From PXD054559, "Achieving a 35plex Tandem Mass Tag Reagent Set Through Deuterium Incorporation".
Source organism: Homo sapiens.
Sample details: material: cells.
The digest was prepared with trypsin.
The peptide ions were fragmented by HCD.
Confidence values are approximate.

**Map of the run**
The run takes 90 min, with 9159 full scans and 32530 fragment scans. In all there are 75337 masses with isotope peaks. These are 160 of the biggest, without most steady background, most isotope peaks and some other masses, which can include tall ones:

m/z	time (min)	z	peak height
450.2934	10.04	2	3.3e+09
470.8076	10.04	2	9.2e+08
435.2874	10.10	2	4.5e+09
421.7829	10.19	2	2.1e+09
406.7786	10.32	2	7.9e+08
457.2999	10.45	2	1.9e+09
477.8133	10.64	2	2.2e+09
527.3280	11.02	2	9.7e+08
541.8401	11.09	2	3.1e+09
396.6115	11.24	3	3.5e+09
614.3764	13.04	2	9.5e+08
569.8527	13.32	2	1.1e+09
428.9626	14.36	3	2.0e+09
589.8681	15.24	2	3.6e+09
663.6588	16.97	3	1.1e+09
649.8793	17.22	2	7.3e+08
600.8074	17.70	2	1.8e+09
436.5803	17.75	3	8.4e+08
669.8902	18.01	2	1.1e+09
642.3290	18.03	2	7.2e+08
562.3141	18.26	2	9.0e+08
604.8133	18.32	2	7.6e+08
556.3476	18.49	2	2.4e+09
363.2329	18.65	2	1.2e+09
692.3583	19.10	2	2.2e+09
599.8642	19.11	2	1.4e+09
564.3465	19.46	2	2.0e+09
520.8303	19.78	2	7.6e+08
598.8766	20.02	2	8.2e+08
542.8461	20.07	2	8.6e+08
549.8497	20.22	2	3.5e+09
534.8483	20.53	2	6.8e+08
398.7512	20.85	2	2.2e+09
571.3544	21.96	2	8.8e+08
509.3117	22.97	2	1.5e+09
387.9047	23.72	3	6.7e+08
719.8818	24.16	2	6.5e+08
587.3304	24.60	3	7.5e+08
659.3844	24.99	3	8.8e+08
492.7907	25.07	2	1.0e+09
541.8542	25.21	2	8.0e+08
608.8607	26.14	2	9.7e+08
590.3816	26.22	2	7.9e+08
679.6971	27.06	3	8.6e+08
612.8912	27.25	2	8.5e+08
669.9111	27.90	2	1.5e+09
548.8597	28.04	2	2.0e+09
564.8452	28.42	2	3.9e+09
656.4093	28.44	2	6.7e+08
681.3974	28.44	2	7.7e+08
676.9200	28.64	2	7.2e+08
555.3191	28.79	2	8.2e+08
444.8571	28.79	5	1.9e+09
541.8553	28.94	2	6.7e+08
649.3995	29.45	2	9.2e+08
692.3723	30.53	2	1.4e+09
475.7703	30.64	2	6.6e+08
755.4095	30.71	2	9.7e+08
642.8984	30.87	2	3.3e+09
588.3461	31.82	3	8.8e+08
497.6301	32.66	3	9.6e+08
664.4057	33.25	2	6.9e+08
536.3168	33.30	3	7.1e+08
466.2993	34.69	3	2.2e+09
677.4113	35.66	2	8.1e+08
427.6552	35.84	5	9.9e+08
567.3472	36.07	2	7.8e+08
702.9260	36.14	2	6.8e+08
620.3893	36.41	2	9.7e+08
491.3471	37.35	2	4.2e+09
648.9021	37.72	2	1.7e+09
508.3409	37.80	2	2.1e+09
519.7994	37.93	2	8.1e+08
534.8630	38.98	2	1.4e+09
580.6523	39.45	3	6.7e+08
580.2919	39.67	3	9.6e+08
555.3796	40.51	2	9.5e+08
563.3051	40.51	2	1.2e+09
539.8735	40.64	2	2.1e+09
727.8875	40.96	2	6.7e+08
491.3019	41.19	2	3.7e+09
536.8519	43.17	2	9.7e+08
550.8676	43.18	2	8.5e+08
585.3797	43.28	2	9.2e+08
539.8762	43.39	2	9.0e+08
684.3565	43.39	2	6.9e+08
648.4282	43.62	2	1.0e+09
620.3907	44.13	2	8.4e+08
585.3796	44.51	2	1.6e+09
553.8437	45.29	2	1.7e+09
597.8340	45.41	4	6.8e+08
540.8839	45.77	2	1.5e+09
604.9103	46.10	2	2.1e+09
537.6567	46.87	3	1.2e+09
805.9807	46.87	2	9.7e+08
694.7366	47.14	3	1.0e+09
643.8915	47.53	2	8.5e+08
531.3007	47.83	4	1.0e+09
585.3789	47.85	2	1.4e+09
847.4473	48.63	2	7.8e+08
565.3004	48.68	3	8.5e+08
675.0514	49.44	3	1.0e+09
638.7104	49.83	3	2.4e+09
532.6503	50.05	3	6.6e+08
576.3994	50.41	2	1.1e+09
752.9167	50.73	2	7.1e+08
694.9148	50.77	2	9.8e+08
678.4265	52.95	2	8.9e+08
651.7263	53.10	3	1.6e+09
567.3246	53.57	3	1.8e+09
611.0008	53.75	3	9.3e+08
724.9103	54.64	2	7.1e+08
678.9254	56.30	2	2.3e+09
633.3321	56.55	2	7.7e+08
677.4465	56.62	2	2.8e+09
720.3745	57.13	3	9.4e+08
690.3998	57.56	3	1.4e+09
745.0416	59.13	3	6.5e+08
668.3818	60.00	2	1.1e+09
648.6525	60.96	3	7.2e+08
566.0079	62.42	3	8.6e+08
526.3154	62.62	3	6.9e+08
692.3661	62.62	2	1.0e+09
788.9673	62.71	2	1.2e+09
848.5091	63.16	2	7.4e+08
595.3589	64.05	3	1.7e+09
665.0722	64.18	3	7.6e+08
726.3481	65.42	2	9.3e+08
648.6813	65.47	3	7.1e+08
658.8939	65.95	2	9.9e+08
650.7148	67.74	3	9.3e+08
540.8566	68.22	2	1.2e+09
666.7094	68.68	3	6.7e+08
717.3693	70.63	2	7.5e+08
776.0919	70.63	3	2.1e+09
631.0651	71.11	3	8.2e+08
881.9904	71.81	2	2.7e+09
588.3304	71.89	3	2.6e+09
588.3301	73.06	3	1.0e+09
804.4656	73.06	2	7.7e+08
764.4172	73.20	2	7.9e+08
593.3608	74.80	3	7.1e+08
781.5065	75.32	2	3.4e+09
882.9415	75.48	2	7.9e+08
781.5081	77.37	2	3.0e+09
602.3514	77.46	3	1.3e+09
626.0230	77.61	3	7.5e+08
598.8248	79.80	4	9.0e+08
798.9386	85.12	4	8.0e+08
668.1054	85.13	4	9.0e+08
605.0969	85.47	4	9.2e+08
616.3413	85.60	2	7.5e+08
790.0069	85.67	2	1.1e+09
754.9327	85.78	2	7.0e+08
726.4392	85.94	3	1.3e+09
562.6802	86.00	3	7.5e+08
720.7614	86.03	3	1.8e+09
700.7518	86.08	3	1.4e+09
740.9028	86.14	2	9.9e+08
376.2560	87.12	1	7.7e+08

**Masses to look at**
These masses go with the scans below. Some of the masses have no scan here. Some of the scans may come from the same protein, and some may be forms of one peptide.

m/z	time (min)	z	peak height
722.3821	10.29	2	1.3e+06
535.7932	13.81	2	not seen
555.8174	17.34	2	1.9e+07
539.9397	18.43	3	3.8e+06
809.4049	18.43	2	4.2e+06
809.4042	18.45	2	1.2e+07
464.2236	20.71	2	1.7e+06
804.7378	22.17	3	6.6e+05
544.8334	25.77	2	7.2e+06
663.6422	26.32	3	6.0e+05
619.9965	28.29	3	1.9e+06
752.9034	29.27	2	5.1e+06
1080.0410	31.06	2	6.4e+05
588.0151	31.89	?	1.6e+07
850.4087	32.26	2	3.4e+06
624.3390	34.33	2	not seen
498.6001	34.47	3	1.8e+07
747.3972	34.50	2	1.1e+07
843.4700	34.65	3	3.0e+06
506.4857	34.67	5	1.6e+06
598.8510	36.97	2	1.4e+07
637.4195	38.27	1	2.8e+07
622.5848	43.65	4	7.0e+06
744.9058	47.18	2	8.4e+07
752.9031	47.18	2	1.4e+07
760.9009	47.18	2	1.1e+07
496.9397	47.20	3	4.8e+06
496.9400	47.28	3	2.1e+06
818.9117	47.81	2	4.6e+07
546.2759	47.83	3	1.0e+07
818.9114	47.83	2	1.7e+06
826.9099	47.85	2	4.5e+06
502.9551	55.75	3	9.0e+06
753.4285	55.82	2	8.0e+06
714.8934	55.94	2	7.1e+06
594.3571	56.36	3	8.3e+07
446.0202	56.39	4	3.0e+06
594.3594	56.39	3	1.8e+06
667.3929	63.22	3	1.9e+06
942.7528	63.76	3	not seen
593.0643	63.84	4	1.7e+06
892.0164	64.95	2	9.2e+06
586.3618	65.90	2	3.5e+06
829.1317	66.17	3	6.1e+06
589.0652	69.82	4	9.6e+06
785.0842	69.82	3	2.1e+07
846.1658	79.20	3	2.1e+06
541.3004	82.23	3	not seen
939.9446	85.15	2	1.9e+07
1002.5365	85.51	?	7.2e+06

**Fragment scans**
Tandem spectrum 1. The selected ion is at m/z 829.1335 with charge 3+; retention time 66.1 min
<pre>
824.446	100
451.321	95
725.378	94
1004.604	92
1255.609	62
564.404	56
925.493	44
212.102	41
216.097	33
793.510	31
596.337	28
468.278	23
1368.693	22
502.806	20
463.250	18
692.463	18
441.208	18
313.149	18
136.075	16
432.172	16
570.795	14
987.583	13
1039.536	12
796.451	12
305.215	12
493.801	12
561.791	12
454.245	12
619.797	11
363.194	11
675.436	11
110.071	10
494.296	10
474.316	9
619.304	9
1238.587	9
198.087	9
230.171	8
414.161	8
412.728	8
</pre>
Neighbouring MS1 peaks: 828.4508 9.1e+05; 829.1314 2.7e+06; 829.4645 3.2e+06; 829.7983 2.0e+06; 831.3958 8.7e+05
Putative peptide: [TMTpro]-YQEVTNTDLIPNTQIK[TMTpro]
Reliability: high, 99%
Alternatives: nothing close
Source protein: TATA box-binding protein-associated factor RNA polymerase I subunit B (TAF1B, Q53T94)
Ion assignments: y(1) 451.321 | y(2) 564.404 | y(3) 692.463 | y(4) 793.510 | y(6) 1004.604 | y(6)(2+) 502.806 | b(1) 468.278 | b(2) 596.337 | b(3) 725.378 | b(4) 824.446 | b(5) 925.493 | b(6) 1039.536 | b(8) 1255.609 | b(9) 1368.693 | y(3)-17 675.436 | y(6)-17 987.583 | y(6)-18(2+) 493.801 | y(6)-17(2+) 494.296 | b(8)-17 1238.587 | a(4) 796.451 | int(TN-18) 198.087 | int(PN) 212.102 | int(TN) 216.097 | int(PNT) 313.149 | int(TNTD) 432.172 | int(PNTQ) 441.208 | immonium Y 136.075 | tag ion 305.215

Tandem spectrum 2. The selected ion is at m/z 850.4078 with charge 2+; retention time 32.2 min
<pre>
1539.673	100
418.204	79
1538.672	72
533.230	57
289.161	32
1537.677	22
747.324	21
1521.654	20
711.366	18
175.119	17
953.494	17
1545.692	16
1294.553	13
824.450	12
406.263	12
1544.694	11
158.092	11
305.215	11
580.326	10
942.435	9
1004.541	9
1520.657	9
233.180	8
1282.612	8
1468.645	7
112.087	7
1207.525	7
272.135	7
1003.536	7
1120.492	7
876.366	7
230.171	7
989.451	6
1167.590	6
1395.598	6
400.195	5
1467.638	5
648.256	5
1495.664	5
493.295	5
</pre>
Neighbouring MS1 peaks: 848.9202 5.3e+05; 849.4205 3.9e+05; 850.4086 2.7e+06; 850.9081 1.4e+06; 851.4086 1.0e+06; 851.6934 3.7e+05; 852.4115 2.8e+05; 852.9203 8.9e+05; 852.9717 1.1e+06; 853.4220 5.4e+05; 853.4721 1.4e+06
Putative peptide: [TMTpro]-TSSMLEVDDEGGR
Reliability: high, 99%
Alternatives: nothing close
Source protein: Inositol 1,4,5-trisphosphate-gated calcium channel ITPR3 (ITPR3, Q14573)
Ion assignments: y(1) 175.119 | y(3) 289.161 | y(4) 418.204 | y(5) 533.230 | y(6) 648.256 | y(7) 747.324 | y(8) 876.366 | y(9) 989.451 | y(10) 1120.492 | y(11) 1207.525 | y(12) 1294.553 | b(1) 406.263 | b(2) 493.295 | b(3) 580.326 | b(4) 711.366 | b(5) 824.450 | b(6) 953.494 | b(8) 1167.590 | b(9) 1282.612 | y(1)-17 158.092 | y(3)-17 272.135 | y(4)-18 400.195 | immonium R-17 112.087 | tag ion 305.215

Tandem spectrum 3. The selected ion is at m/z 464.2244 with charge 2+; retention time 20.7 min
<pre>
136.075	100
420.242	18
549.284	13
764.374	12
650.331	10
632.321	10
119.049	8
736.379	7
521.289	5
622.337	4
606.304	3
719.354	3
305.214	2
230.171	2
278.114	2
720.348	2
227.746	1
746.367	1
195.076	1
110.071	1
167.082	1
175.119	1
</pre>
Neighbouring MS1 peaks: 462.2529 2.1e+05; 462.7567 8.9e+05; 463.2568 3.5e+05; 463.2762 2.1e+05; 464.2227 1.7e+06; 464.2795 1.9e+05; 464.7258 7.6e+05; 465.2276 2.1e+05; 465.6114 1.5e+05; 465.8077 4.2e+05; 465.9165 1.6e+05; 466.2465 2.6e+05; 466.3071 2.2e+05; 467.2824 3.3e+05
Putative peptide: unidentified

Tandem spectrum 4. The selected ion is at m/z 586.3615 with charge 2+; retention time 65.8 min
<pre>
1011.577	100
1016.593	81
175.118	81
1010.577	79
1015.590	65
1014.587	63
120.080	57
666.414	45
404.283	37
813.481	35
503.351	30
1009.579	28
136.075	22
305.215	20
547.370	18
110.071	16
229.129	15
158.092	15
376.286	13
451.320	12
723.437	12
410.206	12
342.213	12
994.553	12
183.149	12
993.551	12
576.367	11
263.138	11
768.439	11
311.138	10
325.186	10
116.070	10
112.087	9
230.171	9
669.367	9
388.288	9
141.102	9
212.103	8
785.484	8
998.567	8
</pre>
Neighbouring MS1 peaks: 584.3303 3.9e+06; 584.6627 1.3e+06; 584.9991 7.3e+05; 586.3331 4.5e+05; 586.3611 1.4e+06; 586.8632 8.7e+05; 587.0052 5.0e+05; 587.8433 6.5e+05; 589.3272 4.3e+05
Putative peptide: [TMTpro]-VVYFLAR
Reliability: high, 99%
Alternatives: nothing close
Source protein: Sterol regulatory element-binding protein cleavage-activating protein (SCAP, Q12770)
Ion assignments: y(1) 175.118 | y(5) 669.367 | y(6) 768.439 | b(1) 404.283 | b(2) 503.351 | b(3) 666.414 | b(4) 813.481 | y(1)-17 158.092 | y(2)-17 229.129 | y(3)-17 342.213 | a(1) 376.286 | a(4) 785.484 | int(VYF) 410.206 | immonium R-17 112.087 | immonium F 120.080 | immonium Y 136.075 | tag ion 305.215

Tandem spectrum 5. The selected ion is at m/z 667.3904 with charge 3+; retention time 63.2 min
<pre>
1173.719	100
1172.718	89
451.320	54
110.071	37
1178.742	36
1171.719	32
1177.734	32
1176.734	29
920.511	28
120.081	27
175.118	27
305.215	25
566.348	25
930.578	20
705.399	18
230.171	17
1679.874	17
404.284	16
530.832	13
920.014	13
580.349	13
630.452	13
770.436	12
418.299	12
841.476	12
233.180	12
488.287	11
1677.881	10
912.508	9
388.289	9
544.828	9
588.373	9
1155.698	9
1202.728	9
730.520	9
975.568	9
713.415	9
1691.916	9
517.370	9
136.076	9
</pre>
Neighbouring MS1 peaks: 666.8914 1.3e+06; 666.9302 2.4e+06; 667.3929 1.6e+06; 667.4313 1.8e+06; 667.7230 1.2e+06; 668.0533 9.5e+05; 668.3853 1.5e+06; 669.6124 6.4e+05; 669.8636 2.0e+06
Putative peptide: [TMTpro]-FRNPVGIAAGFDK[TMTpro]
Reliability: high, 99%
Alternatives: nothing close
Source protein: Dihydroorotate dehydrogenase (quinone), mitochondrial (DHODH, Q02127)
Ion assignments: y(1) 451.320 | y(2) 566.348 | y(3) 713.415 | y(4) 770.436 | y(5) 841.476 | y(6) 912.508 | b(6) 975.568 | b(6)(2+) 488.287 | b(7)(2+) 544.828 | b(8)(2+) 580.349 | b(3)-17 705.399 | immonium F 120.081 | tag ion 305.215

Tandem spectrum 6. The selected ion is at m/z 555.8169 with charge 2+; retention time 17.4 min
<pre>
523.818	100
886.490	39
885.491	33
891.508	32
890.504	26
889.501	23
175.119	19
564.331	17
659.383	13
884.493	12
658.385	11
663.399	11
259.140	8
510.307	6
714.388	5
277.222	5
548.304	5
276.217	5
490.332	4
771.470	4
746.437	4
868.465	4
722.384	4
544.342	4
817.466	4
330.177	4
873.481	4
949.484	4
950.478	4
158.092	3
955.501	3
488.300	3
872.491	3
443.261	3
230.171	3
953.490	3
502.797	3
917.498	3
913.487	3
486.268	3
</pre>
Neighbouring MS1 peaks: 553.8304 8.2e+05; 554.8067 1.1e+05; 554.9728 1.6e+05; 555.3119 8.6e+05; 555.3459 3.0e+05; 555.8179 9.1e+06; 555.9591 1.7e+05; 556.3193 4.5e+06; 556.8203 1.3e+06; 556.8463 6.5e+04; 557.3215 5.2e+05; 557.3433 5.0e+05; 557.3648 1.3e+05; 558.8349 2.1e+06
Putative peptide: [TMTpro]-M[Oxidation]GVNLTR
Reliability: fairly high, 90%
Alternatives: nothing close
Source protein: Pyrroline-5-carboxylate reductase 2 (PYCR2, Q96C36)
Ion assignments: y(1) 175.119 | y(6) 659.383 | b(4) 722.384 | y(1)-17 158.092 | y(2)-17 259.140 | y(4)-17 486.268 | b(3)-64 544.342 | b(4)-64 658.385 | b(5)-64 771.470 | b(5)-18 817.466 | precursor-64(2+) 523.818

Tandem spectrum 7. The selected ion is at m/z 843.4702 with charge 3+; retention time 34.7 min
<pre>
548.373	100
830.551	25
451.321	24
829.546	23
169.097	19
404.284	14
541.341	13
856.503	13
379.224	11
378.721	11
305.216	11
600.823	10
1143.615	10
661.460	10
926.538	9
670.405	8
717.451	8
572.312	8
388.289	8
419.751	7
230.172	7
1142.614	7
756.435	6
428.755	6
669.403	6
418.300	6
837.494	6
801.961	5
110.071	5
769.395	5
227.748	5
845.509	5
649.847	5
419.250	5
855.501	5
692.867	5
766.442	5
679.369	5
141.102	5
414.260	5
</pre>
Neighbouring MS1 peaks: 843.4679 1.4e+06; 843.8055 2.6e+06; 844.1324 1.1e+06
Putative peptide: [TMTpro]-VHQSVATDGPSSTQPALPK[TMTpro]
Reliability: high, 99%
Alternatives: nothing close
Source protein: NADH dehydrogenase [ubiquinone] iron-sulfur protein 7, mitochondrial (NDUFS7, O75251)
Ion assignments: y(1) 451.321 | y(2) 548.373 | y(3) 661.460 | y(5) 829.546 | b(1) 404.284 | b(2) 541.341 | b(3) 669.403 | b(4) 756.435 | b(4)(2+) 378.721 | b(5) 855.501 | b(6) 926.538 | b(8) 1142.614 | b(5)-18 837.494 | b(5)-18(2+) 419.250 | int(PA-28) 141.102 | int(PA) 169.097 | immonium H 110.071 | tag ion 305.216

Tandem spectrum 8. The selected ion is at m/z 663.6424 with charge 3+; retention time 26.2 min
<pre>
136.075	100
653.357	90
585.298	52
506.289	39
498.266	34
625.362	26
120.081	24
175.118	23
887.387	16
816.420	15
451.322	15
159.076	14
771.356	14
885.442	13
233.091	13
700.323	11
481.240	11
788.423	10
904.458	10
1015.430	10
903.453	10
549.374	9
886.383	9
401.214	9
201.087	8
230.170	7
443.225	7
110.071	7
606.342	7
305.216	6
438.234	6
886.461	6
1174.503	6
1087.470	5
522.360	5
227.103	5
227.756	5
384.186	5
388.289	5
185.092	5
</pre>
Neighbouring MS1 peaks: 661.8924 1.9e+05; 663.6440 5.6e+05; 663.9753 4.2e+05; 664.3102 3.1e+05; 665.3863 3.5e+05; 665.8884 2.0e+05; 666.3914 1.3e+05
Putative peptide: [TMTpro]-SGGFYSAEDADSPPER
Reliability: high, 99%
Alternatives: nothing close
Source protein: Spermatogenesis-associated protein 20 (SPATA20, Q8TB22)
Ion assignments: y(1) 175.118 | y(3) 401.214 | y(4) 498.266 | y(5) 585.298 | y(6) 700.323 | y(7) 771.356 | y(8) 886.383 | y(9) 1015.430 | b(3) 506.289 | b(4) 653.357 | b(5) 816.420 | b(6) 903.453 | y(3)-17 384.186 | y(4)-17 481.240 | b(6)-18 885.442 | a(4) 625.362 | a(5) 788.423 | int(SA) 159.076 | int(SP) 185.092 | int(AE) 201.087 | int(PE) 227.103 | immonium F 120.081 | immonium Y 136.075 | tag ion 305.216 | b(6) iso1 904.458

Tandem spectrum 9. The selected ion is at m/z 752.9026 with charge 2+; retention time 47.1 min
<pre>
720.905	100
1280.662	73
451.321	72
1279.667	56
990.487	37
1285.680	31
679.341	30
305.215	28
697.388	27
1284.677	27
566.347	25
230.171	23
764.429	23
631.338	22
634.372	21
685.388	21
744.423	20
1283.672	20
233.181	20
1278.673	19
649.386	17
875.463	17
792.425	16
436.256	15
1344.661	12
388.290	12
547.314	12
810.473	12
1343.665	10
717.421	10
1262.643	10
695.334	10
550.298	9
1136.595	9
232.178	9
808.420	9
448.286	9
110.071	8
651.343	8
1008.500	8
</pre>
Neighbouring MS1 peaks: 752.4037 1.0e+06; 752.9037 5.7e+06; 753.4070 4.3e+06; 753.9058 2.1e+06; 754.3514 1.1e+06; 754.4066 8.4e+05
Putative peptide: [TMTpro]-MNEIM[Oxidation]DK[TMTpro]
Reliability: medium, 80%
Alternatives: [TMTpro]-M[Oxidation]NEIMDK[TMTpro] (very low, 15%)
Source protein: BRCA2 and CDKN1A-interacting protein (BCCIP, Q9P287)
Ion assignments, taking the likeliest candidate: y(1) 451.321 | y(2) 566.347 | b(1) 436.256 | b(2) 550.298 | b(3) 679.341 | b(4) 792.425 | y(3)-64 649.386 | b(5)-64 875.463 | b(6)-64 990.487 | a(3) 651.343 | a(4) 764.429 | precursor-64(2+) 720.905 | tag ion 305.215

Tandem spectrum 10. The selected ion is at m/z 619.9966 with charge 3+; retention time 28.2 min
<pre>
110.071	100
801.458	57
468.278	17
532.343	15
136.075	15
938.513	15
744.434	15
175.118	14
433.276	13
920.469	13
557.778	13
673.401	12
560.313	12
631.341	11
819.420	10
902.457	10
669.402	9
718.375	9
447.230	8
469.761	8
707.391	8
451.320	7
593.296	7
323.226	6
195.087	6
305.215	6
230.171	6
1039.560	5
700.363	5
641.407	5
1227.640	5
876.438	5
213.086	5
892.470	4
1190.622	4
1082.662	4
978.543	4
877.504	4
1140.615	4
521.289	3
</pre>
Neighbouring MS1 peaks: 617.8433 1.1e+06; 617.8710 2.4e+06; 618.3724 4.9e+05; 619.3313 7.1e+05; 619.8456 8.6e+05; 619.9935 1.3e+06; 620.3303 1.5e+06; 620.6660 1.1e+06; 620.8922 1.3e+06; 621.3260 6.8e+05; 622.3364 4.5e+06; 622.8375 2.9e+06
Putative peptide: [TMTpro]-YYSTTHGALLSGQR
Reliability: high, 99%
Alternatives: nothing close
Source protein: Spermine oxidase (SMOX, Q9NWM0)
Ion assignments: y(1) 175.118 | y(4) 447.230 | y(5) 560.313 | y(6) 673.401 | y(7) 744.434 | y(8) 801.458 | y(9) 938.513 | y(9)(2+) 469.761 | y(10) 1039.560 | y(11) 1140.615 | y(12) 1227.640 | b(1) 468.278 | b(2) 631.341 | b(3) 718.375 | b(4) 819.420 | b(5) 920.469 | b(7)(2+) 557.778 | b(8)(2+) 593.296 | b(3)-18 700.363 | b(5)-18 902.457 | a(5) 892.470 | int(HG) 195.087 | immonium H 110.071 | immonium Y 136.075 | tag ion 305.215

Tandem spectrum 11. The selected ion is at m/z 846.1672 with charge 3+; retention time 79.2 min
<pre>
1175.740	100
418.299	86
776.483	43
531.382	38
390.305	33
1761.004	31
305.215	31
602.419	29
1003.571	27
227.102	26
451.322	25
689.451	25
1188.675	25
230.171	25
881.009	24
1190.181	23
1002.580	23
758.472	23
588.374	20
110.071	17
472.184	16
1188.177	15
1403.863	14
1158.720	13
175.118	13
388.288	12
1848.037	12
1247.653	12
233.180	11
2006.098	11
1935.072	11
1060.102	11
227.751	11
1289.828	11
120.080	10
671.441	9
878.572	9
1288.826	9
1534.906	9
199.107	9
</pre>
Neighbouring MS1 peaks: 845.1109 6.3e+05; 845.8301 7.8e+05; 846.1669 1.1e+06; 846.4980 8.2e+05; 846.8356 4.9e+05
Putative peptide: [TMTpro]-IIASSPEMNLPTVSALRK[TMTpro] selected as M+1
Reliability: low, 50%
Alternatives: [TMTpro]-IIASSPEMN[Deamidated]LPTVSALRK[TMTpro] (very low, 35%)
Source protein: Pyrroline-5-carboxylate reductase 2 (PYCR2, Q96C36)
Ion assignments, taking the likeliest candidate: y(1) 451.322 | y(5) 878.572 | y(8) 1175.740 | y(8)(2+) 588.374 | y(9) 1288.826 | b(1) 418.299 | b(2) 531.382 | b(3) 602.419 | b(4) 689.451 | b(5) 776.483 | b(7) 1002.580 | b(9) 1247.653 | y(8)-17 1158.720 | b(4)-18 671.441 | b(5)-18 758.472 | a(1) 390.305 | int(PT) 199.107 | int(PE) 227.102 | int(PEMN) 472.184 | tag ion 305.215 | y(9) iso1 1289.828

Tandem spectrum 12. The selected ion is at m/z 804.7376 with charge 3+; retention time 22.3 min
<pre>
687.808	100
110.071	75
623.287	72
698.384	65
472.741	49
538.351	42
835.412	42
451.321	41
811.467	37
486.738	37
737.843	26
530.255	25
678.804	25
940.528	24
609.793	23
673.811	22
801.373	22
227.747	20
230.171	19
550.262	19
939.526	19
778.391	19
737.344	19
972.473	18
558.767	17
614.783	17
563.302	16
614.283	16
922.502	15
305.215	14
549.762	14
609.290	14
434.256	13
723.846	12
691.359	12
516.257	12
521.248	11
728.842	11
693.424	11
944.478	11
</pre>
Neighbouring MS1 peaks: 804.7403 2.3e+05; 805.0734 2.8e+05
Putative peptide: [TMTpro]-EEQSGHSGEEVQLC[Carbamidomethyl]SK[TMTpro]
Reliability: high, 99%
Alternatives: nothing close
Source protein: Putative RNA polymerase II subunit B1 CTD phosphatase RPAP2 (RPAP2, Q8IXW5)
Ion assignments: y(1) 451.321 | y(2) 538.351 | y(3) 698.384 | y(4) 811.467 | y(5) 939.526 | b(1) 434.256 | b(2) 563.302 | b(3) 691.359 | b(4) 778.391 | b(5) 835.412 | b(6) 972.473 | b(6)(2+) 486.738 | b(7)(2+) 530.255 | b(8)(2+) 558.767 | b(9)(2+) 623.287 | b(10)(2+) 687.808 | b(11)(2+) 737.344 | b(12)(2+) 801.373 | y(5)-17 922.502 | b(7)-18(2+) 521.248 | b(8)-18(2+) 549.762 | b(9)-18(2+) 614.283 | b(10)-18(2+) 678.804 | a(6) 944.478 | immonium H 110.071 | tag ion 305.215 | b(9)-18(2+) iso1 614.783 | b(11)(2+) iso1 737.843

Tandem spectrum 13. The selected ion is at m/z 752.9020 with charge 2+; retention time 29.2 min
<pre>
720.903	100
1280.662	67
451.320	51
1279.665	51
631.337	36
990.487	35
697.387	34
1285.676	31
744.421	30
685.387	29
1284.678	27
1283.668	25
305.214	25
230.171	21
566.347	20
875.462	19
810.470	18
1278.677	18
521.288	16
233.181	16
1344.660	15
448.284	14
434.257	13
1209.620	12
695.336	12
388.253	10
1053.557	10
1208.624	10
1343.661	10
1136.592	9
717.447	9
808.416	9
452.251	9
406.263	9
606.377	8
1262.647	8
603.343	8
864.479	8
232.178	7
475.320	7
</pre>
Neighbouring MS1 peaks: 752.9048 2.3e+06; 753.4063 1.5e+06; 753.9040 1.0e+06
Putative peptide: [TMTpro]-M[Oxidation]NEIMDK[TMTpro]
Reliability: high, 99%
Alternatives: nothing close
Source protein: BRCA2 and CDKN1A-interacting protein (BCCIP, Q9P287)
Ion assignments: y(1) 451.320 | y(2) 566.347 | y(3) 697.387 | y(4) 810.470 | y(6) 1053.557 | b(1) 452.251 | b(3) 695.336 | b(4) 808.416 | b(3)-64 631.337 | b(4)-64 744.421 | b(5)-64 875.462 | b(6)-64 990.487 | precursor-64(2+) 720.903 | tag ion 305.214

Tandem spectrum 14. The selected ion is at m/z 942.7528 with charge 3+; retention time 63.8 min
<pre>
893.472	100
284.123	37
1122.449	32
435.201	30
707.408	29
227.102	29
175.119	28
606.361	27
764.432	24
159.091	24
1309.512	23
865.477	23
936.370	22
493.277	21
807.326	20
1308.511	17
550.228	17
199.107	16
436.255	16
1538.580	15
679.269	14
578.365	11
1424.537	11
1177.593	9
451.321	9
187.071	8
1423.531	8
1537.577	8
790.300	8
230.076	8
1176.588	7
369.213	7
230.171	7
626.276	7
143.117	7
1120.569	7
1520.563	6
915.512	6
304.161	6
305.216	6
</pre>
Putative peptide: [TMTpro]-MGLTGEPEGLNDGEWEQEDMER
Reliability: high, 99%
Alternatives: nothing close
Source protein: Rho guanine nucleotide exchange factor 5 (ARHGEF5, Q12774) (or a close relative)
Ion assignments: y(1) 175.119 | y(2) 304.161 | y(3) 435.201 | y(4) 550.228 | y(5) 679.269 | y(6) 807.326 | y(7) 936.370 | y(8) 1122.449 | y(10) 1308.511 | y(11) 1423.531 | y(12) 1537.577 | b(1) 436.255 | b(2) 493.277 | b(3) 606.361 | b(4) 707.408 | b(5) 764.432 | b(6) 893.472 | b(9) 1176.588 | y(6)-17 790.300 | y(12)-17 1520.563 | a(3) 578.365 | a(6) 865.477 | int(GE) 187.071 | int(EP-28) 199.107 | int(EP) 227.102 | int(ND) 230.076 | int(GEP) 284.123 | int(PEGLND) 626.276 | immonium W 159.091 | tag ion 305.216 | b(9) iso1 1177.593 | y(10) iso1 1309.512 | y(11) iso1 1424.537 | y(12) iso1 1538.580

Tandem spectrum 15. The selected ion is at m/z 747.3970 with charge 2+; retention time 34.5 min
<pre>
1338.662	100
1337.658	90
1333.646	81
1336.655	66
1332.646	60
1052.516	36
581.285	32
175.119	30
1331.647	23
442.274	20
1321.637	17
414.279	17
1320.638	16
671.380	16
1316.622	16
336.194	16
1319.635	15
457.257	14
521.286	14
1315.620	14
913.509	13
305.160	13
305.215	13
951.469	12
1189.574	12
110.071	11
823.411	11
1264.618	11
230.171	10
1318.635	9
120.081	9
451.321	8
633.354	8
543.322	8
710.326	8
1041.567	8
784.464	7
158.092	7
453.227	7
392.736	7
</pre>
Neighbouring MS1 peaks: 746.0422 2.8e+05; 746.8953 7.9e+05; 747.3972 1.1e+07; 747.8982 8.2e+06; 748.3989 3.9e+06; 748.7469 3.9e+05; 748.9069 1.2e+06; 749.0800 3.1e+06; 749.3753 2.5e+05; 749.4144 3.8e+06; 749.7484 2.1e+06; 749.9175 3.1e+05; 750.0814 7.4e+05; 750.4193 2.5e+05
Putative peptide: [TMTpro]-HTQLEQMFR
Reliability: high, 99%
Alternatives: nothing close
Source protein: Ribosome maturation protein SBDS (SBDS, Q9Y3A5)
Ion assignments: y(1) 175.119 | y(3) 453.227 | y(4) 581.285 | y(5) 710.326 | y(6) 823.411 | y(7) 951.469 | y(8) 1052.516 | b(1) 442.274 | b(2) 543.322 | b(3) 671.380 | b(4) 784.464 | b(4)(2+) 392.736 | b(5) 913.509 | b(5)(2+) 457.257 | b(6) 1041.567 | b(6)(2+) 521.286 | y(1)-17 158.092 | y(2)-17 305.160 | a(1) 414.279 | immonium H 110.071 | immonium F 120.081 | tag ion 305.215

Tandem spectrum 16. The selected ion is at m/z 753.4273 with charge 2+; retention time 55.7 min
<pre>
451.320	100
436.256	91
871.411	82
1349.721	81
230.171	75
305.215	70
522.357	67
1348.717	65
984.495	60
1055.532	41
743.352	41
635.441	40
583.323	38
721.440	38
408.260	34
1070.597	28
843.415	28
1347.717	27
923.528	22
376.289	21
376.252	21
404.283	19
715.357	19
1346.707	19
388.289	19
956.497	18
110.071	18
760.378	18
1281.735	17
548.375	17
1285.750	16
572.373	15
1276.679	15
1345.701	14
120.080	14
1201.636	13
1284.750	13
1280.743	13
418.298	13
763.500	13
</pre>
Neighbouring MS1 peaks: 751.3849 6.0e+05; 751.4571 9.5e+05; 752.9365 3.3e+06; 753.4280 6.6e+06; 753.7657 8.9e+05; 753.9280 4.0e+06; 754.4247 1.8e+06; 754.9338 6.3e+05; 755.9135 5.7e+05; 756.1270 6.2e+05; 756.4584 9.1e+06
Putative peptide: [TMTpro]-MFC[Carbamidomethyl]QLAK[TMTpro]
Reliability: high, 99%
Alternatives: nothing close
Source protein: Cellular tumor antigen p53 (TP53, P04637)
Ion assignments: y(1) 451.320 | y(2) 522.357 | y(3) 635.441 | y(4) 763.500 | y(5) 923.528 | y(6) 1070.597 | b(1) 436.256 | b(2) 583.323 | b(3) 743.352 | b(4) 871.411 | b(5) 984.495 | b(6) 1055.532 | a(1) 408.260 | a(3) 715.357 | a(4) 843.415 | a(5) 956.497 | immonium F 120.080 | tag ion 305.215

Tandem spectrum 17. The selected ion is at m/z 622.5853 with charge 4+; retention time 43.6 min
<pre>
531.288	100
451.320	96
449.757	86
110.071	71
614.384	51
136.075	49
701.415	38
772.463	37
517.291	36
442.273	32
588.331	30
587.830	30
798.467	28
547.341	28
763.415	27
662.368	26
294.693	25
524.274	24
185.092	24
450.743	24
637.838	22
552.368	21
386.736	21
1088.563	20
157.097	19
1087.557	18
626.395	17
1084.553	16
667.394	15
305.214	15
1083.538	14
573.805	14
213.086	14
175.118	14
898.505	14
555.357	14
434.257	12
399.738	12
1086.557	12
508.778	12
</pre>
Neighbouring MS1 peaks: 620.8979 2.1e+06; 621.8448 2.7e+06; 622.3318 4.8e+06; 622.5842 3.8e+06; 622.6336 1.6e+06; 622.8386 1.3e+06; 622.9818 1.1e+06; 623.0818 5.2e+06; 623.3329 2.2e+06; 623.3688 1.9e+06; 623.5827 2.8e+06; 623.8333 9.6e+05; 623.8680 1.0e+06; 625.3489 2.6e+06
Putative peptide: [TMTpro]-HLATGNYLAAEENPSYK[TMTpro] selected as M+1
Reliability: high, 98%
Alternatives: nothing close
Source protein: Inositol 1,4,5-trisphosphate-gated calcium channel ITPR3 (ITPR3, Q14573)
Ion assignments: y(1) 451.320 | y(2) 614.384 | y(3) 701.415 | y(4) 798.467 | y(4)(2+) 399.738 | b(1) 442.273 | b(2) 555.357 | b(3) 626.395 | b(6) 898.505 | b(6)(2+) 449.757 | b(7)(2+) 531.288 | b(8)(2+) 587.830 | int(PS-28) 157.097 | int(PS) 185.092 | immonium H 110.071 | immonium Y 136.075 | tag ion 305.214 | b(8)(2+) iso1 588.331

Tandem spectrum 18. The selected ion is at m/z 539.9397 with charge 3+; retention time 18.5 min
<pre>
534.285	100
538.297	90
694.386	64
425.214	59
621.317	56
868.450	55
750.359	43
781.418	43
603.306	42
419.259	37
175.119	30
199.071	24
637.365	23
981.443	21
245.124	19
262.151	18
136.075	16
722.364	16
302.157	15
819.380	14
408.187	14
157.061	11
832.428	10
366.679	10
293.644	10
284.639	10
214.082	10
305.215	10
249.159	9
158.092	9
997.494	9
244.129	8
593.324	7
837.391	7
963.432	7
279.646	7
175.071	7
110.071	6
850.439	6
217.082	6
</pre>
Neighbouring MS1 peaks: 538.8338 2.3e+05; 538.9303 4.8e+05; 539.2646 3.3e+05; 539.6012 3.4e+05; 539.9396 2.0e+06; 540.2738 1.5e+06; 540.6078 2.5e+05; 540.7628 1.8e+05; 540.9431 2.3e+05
Putative peptide: [TMTpro]-NDSESSGVLYSR
Reliability: high, 99%
Alternatives: nothing close
Source protein: Cytokine receptor-like factor 3 (CRLF3, Q8IUI8)
Ion assignments: y(1) 175.119 | y(2) 262.151 | y(3) 425.214 | y(4) 538.297 | y(5) 637.365 | y(6) 694.386 | y(7) 781.418 | y(8) 868.450 | y(9) 997.494 | b(1) 419.259 | b(2) 534.285 | b(3) 621.317 | b(4) 750.359 | b(5) 837.391 | b(7) 981.443 | y(1)-17 158.092 | y(2)-17 245.124 | y(3)-17 408.187 | y(8)-18 850.439 | b(3)-18 603.306 | b(5)-18 819.380 | b(7)-18 963.432 | a(3) 593.324 | a(4) 722.364 | int(SS-18) 157.061 | int(SS) 175.071 | int(SE-18) 199.071 | int(SE) 217.082 | int(SGV) 244.129 | immonium Y 136.075 | tag ion 305.215

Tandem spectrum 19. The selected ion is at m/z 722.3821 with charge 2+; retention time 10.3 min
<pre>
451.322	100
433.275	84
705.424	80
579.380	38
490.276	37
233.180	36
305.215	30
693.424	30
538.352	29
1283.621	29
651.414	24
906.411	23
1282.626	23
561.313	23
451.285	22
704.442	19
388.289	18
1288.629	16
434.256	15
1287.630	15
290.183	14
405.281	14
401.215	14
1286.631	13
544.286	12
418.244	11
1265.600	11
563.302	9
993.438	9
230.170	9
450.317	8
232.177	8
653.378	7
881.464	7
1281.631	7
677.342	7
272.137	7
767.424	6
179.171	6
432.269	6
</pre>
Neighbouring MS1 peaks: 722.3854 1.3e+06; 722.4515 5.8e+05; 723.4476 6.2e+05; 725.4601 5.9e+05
Putative peptide: [TMTpro]-EENNDSK[TMTpro]
Reliability: high, 99%
Alternatives: nothing close
Source protein: Ribosome biogenesis protein BMS1 homolog (BMS1, Q14692) (or a close relative)
Ion assignments: y(1) 451.322 | y(2) 538.352 | y(3) 653.378 | y(4) 767.424 | y(5) 881.464 | b(1) 434.256 | b(2) 563.302 | b(3) 677.342 | b(5) 906.411 | b(6) 993.438 | tag ion 305.215

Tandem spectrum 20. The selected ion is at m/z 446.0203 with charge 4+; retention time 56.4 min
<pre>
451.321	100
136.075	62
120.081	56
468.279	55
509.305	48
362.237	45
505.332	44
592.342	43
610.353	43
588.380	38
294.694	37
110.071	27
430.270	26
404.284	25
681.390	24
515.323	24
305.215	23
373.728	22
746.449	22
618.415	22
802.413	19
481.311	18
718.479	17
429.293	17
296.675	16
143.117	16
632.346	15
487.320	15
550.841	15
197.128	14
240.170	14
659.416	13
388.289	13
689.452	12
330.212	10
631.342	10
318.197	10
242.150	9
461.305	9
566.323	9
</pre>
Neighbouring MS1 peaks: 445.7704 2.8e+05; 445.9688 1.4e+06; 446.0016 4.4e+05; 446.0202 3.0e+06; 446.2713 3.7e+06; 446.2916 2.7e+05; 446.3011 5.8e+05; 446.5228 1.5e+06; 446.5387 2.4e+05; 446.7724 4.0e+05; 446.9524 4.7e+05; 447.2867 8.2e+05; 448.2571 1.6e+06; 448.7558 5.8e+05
Putative peptide: [TMTpro]-GFTAAGILSAHK[TMTpro]
Reliability: high, 99%
Alternatives: nothing close
Source protein: Pyrroline-5-carboxylate reductase 2 (PYCR2, Q96C36)
Ion assignments: y(1) 451.321 | y(2) 588.380 | y(2)(2+) 294.694 | y(3) 659.416 | y(3)(2+) 330.212 | y(4) 746.449 | y(4)(2+) 373.728 | y(5)(2+) 430.270 | y(7)(2+) 515.323 | y(8)(2+) 550.841 | b(1) 362.237 | b(2) 509.305 | b(3) 610.353 | b(4) 681.390 | b(3)-18 592.342 | a(2) 481.311 | int(AGI) 242.150 | immonium H 110.071 | immonium F 120.081 | tag ion 305.215

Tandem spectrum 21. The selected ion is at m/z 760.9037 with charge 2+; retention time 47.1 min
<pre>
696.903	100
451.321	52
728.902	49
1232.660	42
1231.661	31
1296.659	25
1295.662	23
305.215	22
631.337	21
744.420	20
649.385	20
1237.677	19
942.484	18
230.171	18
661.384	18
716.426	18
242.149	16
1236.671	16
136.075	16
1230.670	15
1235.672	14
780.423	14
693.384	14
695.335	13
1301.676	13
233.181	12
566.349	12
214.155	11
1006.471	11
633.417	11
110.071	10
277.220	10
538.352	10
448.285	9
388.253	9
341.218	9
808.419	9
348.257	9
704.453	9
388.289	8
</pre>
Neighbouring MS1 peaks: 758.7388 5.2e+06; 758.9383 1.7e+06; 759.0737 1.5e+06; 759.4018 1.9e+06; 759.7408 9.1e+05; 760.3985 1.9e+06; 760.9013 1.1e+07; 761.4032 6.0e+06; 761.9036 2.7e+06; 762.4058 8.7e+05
Compared with scan 13, this peptide measures about 16.00 Da heavier. Shared peaks include scan 13's b(3), b(4), y(1) and y(2).
Putative peptide: [TMTpro]-M[Oxidation]NEIM[Oxidation]DK[TMTpro]
Reliability: fairly high, 90%
Alternatives: nothing close
Source protein: BRCA2 and CDKN1A-interacting protein (BCCIP, Q9P287)
Ion assignments: y(1) 451.321 | y(2) 566.349 | b(3) 695.335 | b(4) 808.419 | y(3)-64 649.385 | b(3)-64 631.337 | b(4)-64 744.420 | a(4) 780.423 | precursor-64(2+) 728.902 | tag ion 305.215

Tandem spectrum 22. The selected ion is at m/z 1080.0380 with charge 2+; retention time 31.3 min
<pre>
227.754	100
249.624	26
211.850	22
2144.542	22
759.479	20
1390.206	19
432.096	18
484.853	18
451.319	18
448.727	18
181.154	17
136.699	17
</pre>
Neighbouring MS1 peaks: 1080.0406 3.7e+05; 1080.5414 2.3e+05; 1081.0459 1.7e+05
Putative peptide: not identified

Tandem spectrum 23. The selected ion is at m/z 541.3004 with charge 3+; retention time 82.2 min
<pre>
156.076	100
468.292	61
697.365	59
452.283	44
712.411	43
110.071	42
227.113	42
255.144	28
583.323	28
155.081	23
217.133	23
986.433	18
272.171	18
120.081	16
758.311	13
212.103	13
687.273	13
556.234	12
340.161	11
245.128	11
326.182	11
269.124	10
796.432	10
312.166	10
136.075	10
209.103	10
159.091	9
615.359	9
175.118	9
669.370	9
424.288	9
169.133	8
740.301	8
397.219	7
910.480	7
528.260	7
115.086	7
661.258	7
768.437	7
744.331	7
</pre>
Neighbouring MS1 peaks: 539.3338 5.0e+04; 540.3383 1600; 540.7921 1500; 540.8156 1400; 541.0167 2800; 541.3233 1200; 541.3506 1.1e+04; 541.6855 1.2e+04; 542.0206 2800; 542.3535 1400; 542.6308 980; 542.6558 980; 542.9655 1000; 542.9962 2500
Putative peptide: [TMTpro]-FMNVNPFPVPR
Reliability: high, 99%
Alternatives: nothing close
Source protein: Evolutionarily conserved signaling intermediate in Toll pathway, mitochondrial (ECSIT, Q9BQ95)
Ion assignments: y(1) 175.118 | y(2) 272.171 | y(4) 468.292 | y(5) 615.359 | y(6) 712.411 | b(1) 452.283 | b(2) 583.323 | b(3) 697.365 | b(4) 796.432 | b(5) 910.480 | y(2)-17 255.144 | a(1) 424.288 | a(3) 669.370 | a(4) 768.437 | int(NP) 212.103 | int(PF-28) 217.133 | int(PF) 245.128 | immonium F 120.081

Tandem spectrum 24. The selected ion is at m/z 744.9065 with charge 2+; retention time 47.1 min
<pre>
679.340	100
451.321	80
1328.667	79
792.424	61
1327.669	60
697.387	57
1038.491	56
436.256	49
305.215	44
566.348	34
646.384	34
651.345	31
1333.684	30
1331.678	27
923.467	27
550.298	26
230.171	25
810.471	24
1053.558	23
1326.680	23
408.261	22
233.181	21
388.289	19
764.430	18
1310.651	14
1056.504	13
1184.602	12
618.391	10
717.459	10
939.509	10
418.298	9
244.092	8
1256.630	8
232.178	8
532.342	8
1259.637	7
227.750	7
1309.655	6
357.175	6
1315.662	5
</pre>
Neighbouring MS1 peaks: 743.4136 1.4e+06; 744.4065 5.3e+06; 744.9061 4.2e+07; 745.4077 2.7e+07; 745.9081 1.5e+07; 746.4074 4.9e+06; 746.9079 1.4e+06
Compared with scan 13, the neutral mass is about 15.99 Da lighter. Shared peaks include that scan's y(1), y(2), y(3), y(4) and y(6). Shifted by that mass: scan 13's b(1) to 436.256, b(3) to 679.340, b(4) to 792.424.
Putative peptide: [TMTpro]-MNEIMDK[TMTpro]
Reliability: high, 99%
Alternatives: nothing close
Source protein: BRCA2 and CDKN1A-interacting protein (BCCIP, Q9P287)
Ion assignments: y(1) 451.321 | y(2) 566.348 | y(3) 697.387 | y(4) 810.471 | y(5) 939.509 | y(6) 1053.558 | b(1) 436.256 | b(2) 550.298 | b(3) 679.340 | b(4) 792.424 | b(5) 923.467 | b(6) 1038.491 | a(1) 408.261 | a(3) 651.345 | a(4) 764.430 | int(NE) 244.092 | int(NEI) 357.175 | tag ion 305.215

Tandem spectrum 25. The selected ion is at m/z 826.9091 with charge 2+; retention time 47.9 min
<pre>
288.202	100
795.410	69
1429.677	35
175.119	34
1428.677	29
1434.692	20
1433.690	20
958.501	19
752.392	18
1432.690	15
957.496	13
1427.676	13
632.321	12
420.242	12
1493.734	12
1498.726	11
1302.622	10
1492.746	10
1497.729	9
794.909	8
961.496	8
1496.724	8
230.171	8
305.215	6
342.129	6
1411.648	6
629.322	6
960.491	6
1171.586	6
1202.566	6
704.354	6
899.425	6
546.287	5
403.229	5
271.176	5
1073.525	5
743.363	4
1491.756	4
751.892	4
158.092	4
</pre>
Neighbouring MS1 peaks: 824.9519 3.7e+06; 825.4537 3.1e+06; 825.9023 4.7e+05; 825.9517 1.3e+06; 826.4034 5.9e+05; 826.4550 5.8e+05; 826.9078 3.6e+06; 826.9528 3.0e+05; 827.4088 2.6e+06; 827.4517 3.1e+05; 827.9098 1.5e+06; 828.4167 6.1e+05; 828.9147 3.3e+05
Putative peptide: [TMTpro]-M[Oxidation]EDLTNPEDIR
Reliability: high, 99%
Alternatives: nothing close
Source protein: Ribosome biogenesis protein BMS1 homolog (BMS1, Q14692)
Ion assignments: y(1) 175.119 | y(2) 288.202 | y(3) 403.229 | y(5) 629.322 | y(6) 743.363 | y(8) 957.496 | y(1)-17 158.092 | y(2)-17 271.176 | b(3)-64 632.321 | b(6)-64 960.491 | precursor-64(2+) 794.909 | int(PED) 342.129 | tag ion 305.215

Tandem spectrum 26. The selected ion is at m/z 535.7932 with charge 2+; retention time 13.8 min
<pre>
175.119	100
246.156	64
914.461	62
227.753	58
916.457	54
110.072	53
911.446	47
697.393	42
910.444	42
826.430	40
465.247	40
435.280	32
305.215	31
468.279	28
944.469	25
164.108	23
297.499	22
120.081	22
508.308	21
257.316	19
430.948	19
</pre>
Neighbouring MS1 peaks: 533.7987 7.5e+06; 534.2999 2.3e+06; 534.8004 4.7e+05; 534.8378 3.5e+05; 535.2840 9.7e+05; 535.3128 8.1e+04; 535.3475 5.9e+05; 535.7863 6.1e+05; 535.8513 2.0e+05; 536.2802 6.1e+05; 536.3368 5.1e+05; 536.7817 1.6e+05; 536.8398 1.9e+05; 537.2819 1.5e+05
Putative peptide: no peptide assigned

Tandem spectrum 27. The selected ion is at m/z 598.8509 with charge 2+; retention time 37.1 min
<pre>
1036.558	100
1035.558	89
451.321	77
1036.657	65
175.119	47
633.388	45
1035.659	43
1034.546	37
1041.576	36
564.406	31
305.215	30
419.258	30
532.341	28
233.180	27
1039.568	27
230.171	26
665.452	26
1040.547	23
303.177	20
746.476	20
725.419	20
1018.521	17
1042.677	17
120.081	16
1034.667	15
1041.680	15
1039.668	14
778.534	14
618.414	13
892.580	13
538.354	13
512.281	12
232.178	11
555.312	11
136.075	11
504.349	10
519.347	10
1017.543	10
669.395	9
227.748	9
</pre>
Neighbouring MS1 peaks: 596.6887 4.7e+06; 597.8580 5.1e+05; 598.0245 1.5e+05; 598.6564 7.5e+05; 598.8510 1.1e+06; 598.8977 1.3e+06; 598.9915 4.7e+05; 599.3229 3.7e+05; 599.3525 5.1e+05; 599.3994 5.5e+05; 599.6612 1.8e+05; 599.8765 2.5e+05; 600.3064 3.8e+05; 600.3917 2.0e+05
Putative peptide: [TMTpro]-YSLGPSLR
Reliability: fairly high, 90%
Alternatives: nothing close
Source protein: Inositol 1,4,5-trisphosphate-gated calcium channel ITPR3 (ITPR3, Q14573)
Ion assignments: y(1) 175.119 | b(2) 555.312 | b(4) 725.419 | y(5)-17 512.281 | immonium Y 136.075 | tag ion 305.215

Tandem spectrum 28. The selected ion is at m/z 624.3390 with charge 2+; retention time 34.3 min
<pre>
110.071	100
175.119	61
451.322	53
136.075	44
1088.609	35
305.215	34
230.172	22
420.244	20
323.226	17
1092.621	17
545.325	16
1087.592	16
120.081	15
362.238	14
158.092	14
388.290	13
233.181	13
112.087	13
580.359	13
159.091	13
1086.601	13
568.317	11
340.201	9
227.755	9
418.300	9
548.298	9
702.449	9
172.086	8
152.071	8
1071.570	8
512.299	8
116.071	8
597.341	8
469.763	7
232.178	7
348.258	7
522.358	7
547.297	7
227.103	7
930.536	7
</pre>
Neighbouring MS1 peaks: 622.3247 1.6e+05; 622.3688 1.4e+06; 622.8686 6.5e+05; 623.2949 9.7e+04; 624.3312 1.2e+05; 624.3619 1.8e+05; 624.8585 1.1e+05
Putative peptide: no confident match

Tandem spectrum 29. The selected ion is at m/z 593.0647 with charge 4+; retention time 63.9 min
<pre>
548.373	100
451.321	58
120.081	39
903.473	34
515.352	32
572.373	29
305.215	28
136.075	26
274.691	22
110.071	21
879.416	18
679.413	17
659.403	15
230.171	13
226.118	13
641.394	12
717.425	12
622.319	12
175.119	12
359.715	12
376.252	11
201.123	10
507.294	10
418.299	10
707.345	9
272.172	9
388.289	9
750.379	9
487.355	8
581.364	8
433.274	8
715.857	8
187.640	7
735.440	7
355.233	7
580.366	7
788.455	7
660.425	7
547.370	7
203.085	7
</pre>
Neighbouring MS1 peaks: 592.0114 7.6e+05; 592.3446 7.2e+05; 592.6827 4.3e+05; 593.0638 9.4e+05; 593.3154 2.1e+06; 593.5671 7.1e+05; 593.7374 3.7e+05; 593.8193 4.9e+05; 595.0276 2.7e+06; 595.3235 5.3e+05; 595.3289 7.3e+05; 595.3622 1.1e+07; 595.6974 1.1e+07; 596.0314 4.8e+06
Putative peptide: [TMTpro]-PLGSEDIDNQGLM[Oxidation]MPK[TMTpro]
Reliability: high, 98%
Alternatives: nothing close
Source protein: Ribosome biogenesis protein BMS1 homolog (BMS1, Q14692)
Ion assignments: y(1) 451.321 | y(2) 548.373 | y(2)(2+) 274.691 | y(3) 679.413 | b(2) 515.352 | b(3) 572.373 | b(4) 659.403 | b(5) 788.455 | b(6) 903.473 | b(4)-18 641.394 | a(2) 487.355 | tag ion 305.215

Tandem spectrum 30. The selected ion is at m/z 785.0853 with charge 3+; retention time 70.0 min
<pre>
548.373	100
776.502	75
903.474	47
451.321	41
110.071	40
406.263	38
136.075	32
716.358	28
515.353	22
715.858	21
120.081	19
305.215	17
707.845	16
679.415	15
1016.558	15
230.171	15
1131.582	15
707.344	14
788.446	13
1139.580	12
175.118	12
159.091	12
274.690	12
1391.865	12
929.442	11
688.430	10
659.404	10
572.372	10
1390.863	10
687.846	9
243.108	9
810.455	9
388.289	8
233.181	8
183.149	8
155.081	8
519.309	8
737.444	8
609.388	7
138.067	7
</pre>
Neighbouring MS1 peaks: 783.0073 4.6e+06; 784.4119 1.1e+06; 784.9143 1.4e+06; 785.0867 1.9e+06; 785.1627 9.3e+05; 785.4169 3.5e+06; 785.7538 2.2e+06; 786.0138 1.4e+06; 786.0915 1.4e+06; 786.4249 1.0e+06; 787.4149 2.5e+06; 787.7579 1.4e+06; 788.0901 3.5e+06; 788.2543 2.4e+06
Compared with scan 29, the neutral mass is about 16.00 Da lighter. Shared peaks include that scan's b(3), b(4), b(5), b(6), y(1), y(2), y(2)(2+) and y(3).
Putative peptide: [TMTpro]-PLGSEDIDNQGLMMPK[TMTpro]
Reliability: high, 99%
Alternatives: nothing close
Source protein: Ribosome biogenesis protein BMS1 homolog (BMS1, Q14692)
Ion assignments: y(1) 451.321 | y(2) 548.373 | y(2)(2+) 274.690 | y(3) 679.415 | y(4) 810.455 | b(2) 515.353 | b(3) 572.372 | b(4) 659.404 | b(5) 788.446 | b(6) 903.474 | b(7) 1016.558 | b(8) 1131.582 | tag ion 305.215

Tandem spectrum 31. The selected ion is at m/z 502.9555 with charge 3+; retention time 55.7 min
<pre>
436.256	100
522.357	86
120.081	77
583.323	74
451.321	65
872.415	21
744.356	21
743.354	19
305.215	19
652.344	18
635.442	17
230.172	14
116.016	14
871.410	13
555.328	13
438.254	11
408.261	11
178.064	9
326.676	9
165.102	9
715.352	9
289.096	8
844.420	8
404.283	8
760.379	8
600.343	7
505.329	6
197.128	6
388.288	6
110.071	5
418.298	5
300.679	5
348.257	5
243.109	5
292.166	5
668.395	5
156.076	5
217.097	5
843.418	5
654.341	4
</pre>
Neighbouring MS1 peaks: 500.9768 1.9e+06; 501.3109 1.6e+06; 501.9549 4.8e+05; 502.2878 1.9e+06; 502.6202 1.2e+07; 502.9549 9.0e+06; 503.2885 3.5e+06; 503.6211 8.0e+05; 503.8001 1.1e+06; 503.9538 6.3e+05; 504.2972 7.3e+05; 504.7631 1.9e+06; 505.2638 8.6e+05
Putative peptide: [TMTpro]-MFC[Carbamidomethyl]QLAK[TMTpro] selected as M+1
Reliability: high, 99%
Alternatives: nothing close
Source protein: Cellular tumor antigen p53 (TP53, P04637)
Ion assignments: y(1) 451.321 | y(2) 522.357 | y(3) 635.442 | b(1) 436.256 | b(2) 583.323 | b(3) 743.354 | b(4) 871.410 | y(2)-17 505.329 | a(1) 408.261 | a(2) 555.328 | a(3) 715.352 | a(4) 843.418 | int(C[Carbamidomethyl]Q) 289.096 | immonium F 120.081 | tag ion 305.215 | b(3) iso1 744.356 | a(4) iso1 844.420 | b(4) iso1 872.415

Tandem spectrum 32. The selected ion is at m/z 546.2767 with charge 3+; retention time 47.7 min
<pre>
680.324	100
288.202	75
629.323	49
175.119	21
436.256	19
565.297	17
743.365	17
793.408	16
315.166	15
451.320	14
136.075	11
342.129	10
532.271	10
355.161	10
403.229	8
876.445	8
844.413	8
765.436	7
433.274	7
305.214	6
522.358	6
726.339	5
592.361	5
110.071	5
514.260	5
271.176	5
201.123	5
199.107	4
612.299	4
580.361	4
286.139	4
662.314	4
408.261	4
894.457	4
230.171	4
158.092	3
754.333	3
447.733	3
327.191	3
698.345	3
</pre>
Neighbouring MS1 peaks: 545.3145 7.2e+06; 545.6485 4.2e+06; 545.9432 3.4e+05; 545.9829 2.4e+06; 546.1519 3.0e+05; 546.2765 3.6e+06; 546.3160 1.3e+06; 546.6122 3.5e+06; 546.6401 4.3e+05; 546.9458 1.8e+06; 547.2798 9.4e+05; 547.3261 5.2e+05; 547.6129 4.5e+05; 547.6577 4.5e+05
Relative to scan 25, this peptide measures about 16.00 Da lighter. Recurring here: scan 25's y(1), y(2), y(3), y(5) and y(6).
Putative peptide: [TMTpro]-MEDLTNPEDIR
Reliability: high, 99%
Alternatives: nothing close
Source protein: Ribosome biogenesis protein BMS1 homolog (BMS1, Q14692)
Ion assignments: y(1) 175.119 | y(2) 288.202 | y(3) 403.229 | y(4) 532.271 | y(5) 629.323 | y(5)(2+) 315.166 | y(6) 743.365 | y(7) 844.413 | b(1) 436.256 | b(2) 565.297 | b(3) 680.324 | b(4) 793.408 | b(5) 894.457 | y(1)-17 158.092 | y(2)-17 271.176 | y(4)-18 514.260 | y(5)-17 612.299 | y(6)-17 726.339 | b(3)-18 662.314 | b(5)-18 876.445 | a(1) 408.261 | int(PED) 342.129 | tag ion 305.214

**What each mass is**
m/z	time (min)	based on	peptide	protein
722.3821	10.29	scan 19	[TMTpro]-EENNDSK[TMTpro]	BMS1 (or a close relative)
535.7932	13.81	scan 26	unlabelled	-
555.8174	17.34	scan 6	[TMTpro]-M[Oxidation]GVNLTR	PYCR2
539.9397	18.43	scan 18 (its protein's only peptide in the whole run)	[TMTpro]-NDSESSGVLYSR	CRLF3 (rests on one peptide)
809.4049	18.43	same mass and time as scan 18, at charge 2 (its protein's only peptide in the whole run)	[TMTpro]-NDSESSGVLYSR	CRLF3 (rests on one peptide)
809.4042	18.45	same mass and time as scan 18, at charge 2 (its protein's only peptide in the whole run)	[TMTpro]-NDSESSGVLYSR	CRLF3 (rests on one peptide)
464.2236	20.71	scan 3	unlabelled	-
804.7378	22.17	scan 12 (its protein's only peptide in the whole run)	[TMTpro]-EEQSGHSGEEVQLC[Carbamidomethyl]SK[TMTpro]	RPAP2 (rests on one peptide)
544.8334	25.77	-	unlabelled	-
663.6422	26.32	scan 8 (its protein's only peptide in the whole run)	[TMTpro]-SGGFYSAEDADSPPER	SPATA20 (rests on one peptide)
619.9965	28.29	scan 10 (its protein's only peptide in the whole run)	[TMTpro]-YYSTTHGALLSGQR	SMOX (rests on one peptide)
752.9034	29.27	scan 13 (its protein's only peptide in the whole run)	[TMTpro]-M[Oxidation]NEIMDK[TMTpro]	BCCIP (rests on one peptide)
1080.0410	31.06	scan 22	unlabelled	-
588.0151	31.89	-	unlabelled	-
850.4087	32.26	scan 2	[TMTpro]-TSSMLEVDDEGGR	ITPR3
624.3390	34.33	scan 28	unlabelled	-
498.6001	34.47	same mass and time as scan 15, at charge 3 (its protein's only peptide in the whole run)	[TMTpro]-HTQLEQMFR	SBDS (rests on one peptide)
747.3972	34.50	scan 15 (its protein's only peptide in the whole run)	[TMTpro]-HTQLEQMFR	SBDS (rests on one peptide)
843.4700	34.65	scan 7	[TMTpro]-VHQSVATDGPSSTQPALPK[TMTpro]	NDUFS7
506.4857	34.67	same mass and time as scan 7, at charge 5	[TMTpro]-VHQSVATDGPSSTQPALPK[TMTpro]	NDUFS7
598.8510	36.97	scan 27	[TMTpro]-YSLGPSLR	ITPR3
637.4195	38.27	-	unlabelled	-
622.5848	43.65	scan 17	[TMTpro]-HLATGNYLAAEENPSYK[TMTpro] selected as M+1	ITPR3
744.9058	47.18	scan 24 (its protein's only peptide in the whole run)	[TMTpro]-MNEIMDK[TMTpro]	BCCIP (rests on one peptide)
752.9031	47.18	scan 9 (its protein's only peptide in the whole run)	[TMTpro]-MNEIM[Oxidation]DK[TMTpro] (site uncertain)	BCCIP (rests on one peptide)
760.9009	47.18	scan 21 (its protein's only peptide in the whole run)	[TMTpro]-M[Oxidation]NEIM[Oxidation]DK[TMTpro]	BCCIP (rests on one peptide)
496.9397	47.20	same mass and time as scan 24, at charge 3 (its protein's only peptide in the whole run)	[TMTpro]-MNEIMDK[TMTpro]	BCCIP (rests on one peptide)
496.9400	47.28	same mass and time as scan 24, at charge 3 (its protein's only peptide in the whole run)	[TMTpro]-MNEIMDK[TMTpro]	BCCIP (rests on one peptide)
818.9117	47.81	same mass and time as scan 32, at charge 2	[TMTpro]-MEDLTNPEDIR	BMS1
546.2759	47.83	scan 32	[TMTpro]-MEDLTNPEDIR	BMS1
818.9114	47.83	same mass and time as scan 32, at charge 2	[TMTpro]-MEDLTNPEDIR	BMS1
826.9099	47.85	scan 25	[TMTpro]-M[Oxidation]EDLTNPEDIR	BMS1
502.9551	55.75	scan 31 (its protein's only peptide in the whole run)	[TMTpro]-MFC[Carbamidomethyl]QLAK[TMTpro] selected as M+1	TP53 (rests on one peptide)
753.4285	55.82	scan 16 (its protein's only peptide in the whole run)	[TMTpro]-MFC[Carbamidomethyl]QLAK[TMTpro]	TP53 (rests on one peptide)
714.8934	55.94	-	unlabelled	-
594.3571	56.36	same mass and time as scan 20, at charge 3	[TMTpro]-GFTAAGILSAHK[TMTpro]	PYCR2
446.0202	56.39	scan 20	[TMTpro]-GFTAAGILSAHK[TMTpro]	PYCR2
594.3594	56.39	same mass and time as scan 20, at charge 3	[TMTpro]-GFTAAGILSAHK[TMTpro]	PYCR2
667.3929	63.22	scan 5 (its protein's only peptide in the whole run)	[TMTpro]-FRNPVGIAAGFDK[TMTpro]	DHODH (rests on one peptide)
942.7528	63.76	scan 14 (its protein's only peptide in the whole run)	[TMTpro]-MGLTGEPEGLNDGEWEQEDMER	ARHGEF5 (or a close relative) (rests on one peptide)
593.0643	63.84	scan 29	[TMTpro]-PLGSEDIDNQGLM[Oxidation]MPK[TMTpro]	BMS1
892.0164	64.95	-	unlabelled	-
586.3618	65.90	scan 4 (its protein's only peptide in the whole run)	[TMTpro]-VVYFLAR	SCAP (rests on one peptide)
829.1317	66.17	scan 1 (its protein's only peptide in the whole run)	[TMTpro]-YQEVTNTDLIPNTQIK[TMTpro]	TAF1B (rests on one peptide)
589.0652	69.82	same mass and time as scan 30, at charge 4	[TMTpro]-PLGSEDIDNQGLMMPK[TMTpro]	BMS1
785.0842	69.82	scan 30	[TMTpro]-PLGSEDIDNQGLMMPK[TMTpro]	BMS1
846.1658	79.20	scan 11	[TMTpro]-IIASSPEMNLPTVSALRK[TMTpro] selected as M+1 (uncertain)	PYCR2
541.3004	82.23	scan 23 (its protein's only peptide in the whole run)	[TMTpro]-FMNVNPFPVPR	ECSIT (rests on one peptide)
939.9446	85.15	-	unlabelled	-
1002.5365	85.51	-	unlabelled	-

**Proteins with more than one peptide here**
- Scans 2, 17 and 27: 3 peptides of Inositol 1,4,5-trisphosphate-gated calcium channel ITPR3 (ITPR3, Q14573). These scans cover residues 308-324, 1041-1053 and 1842-1849 of its 2671 residues.
- Scans 6, 11 and 20: 3 peptides of Pyrroline-5-carboxylate reductase 2 (PYCR2, Q96C36). These scans cover residues 18-54 of its 320 residues.
- Scans 19, 25, 29, 30 and 32: 3 peptides of Ribosome biogenesis protein BMS1 homolog (BMS1, Q14692). These scans cover residues 261-271, 400-415 and 653-659 of its 1282 residues. 1 of the peptides could also come from a close relative.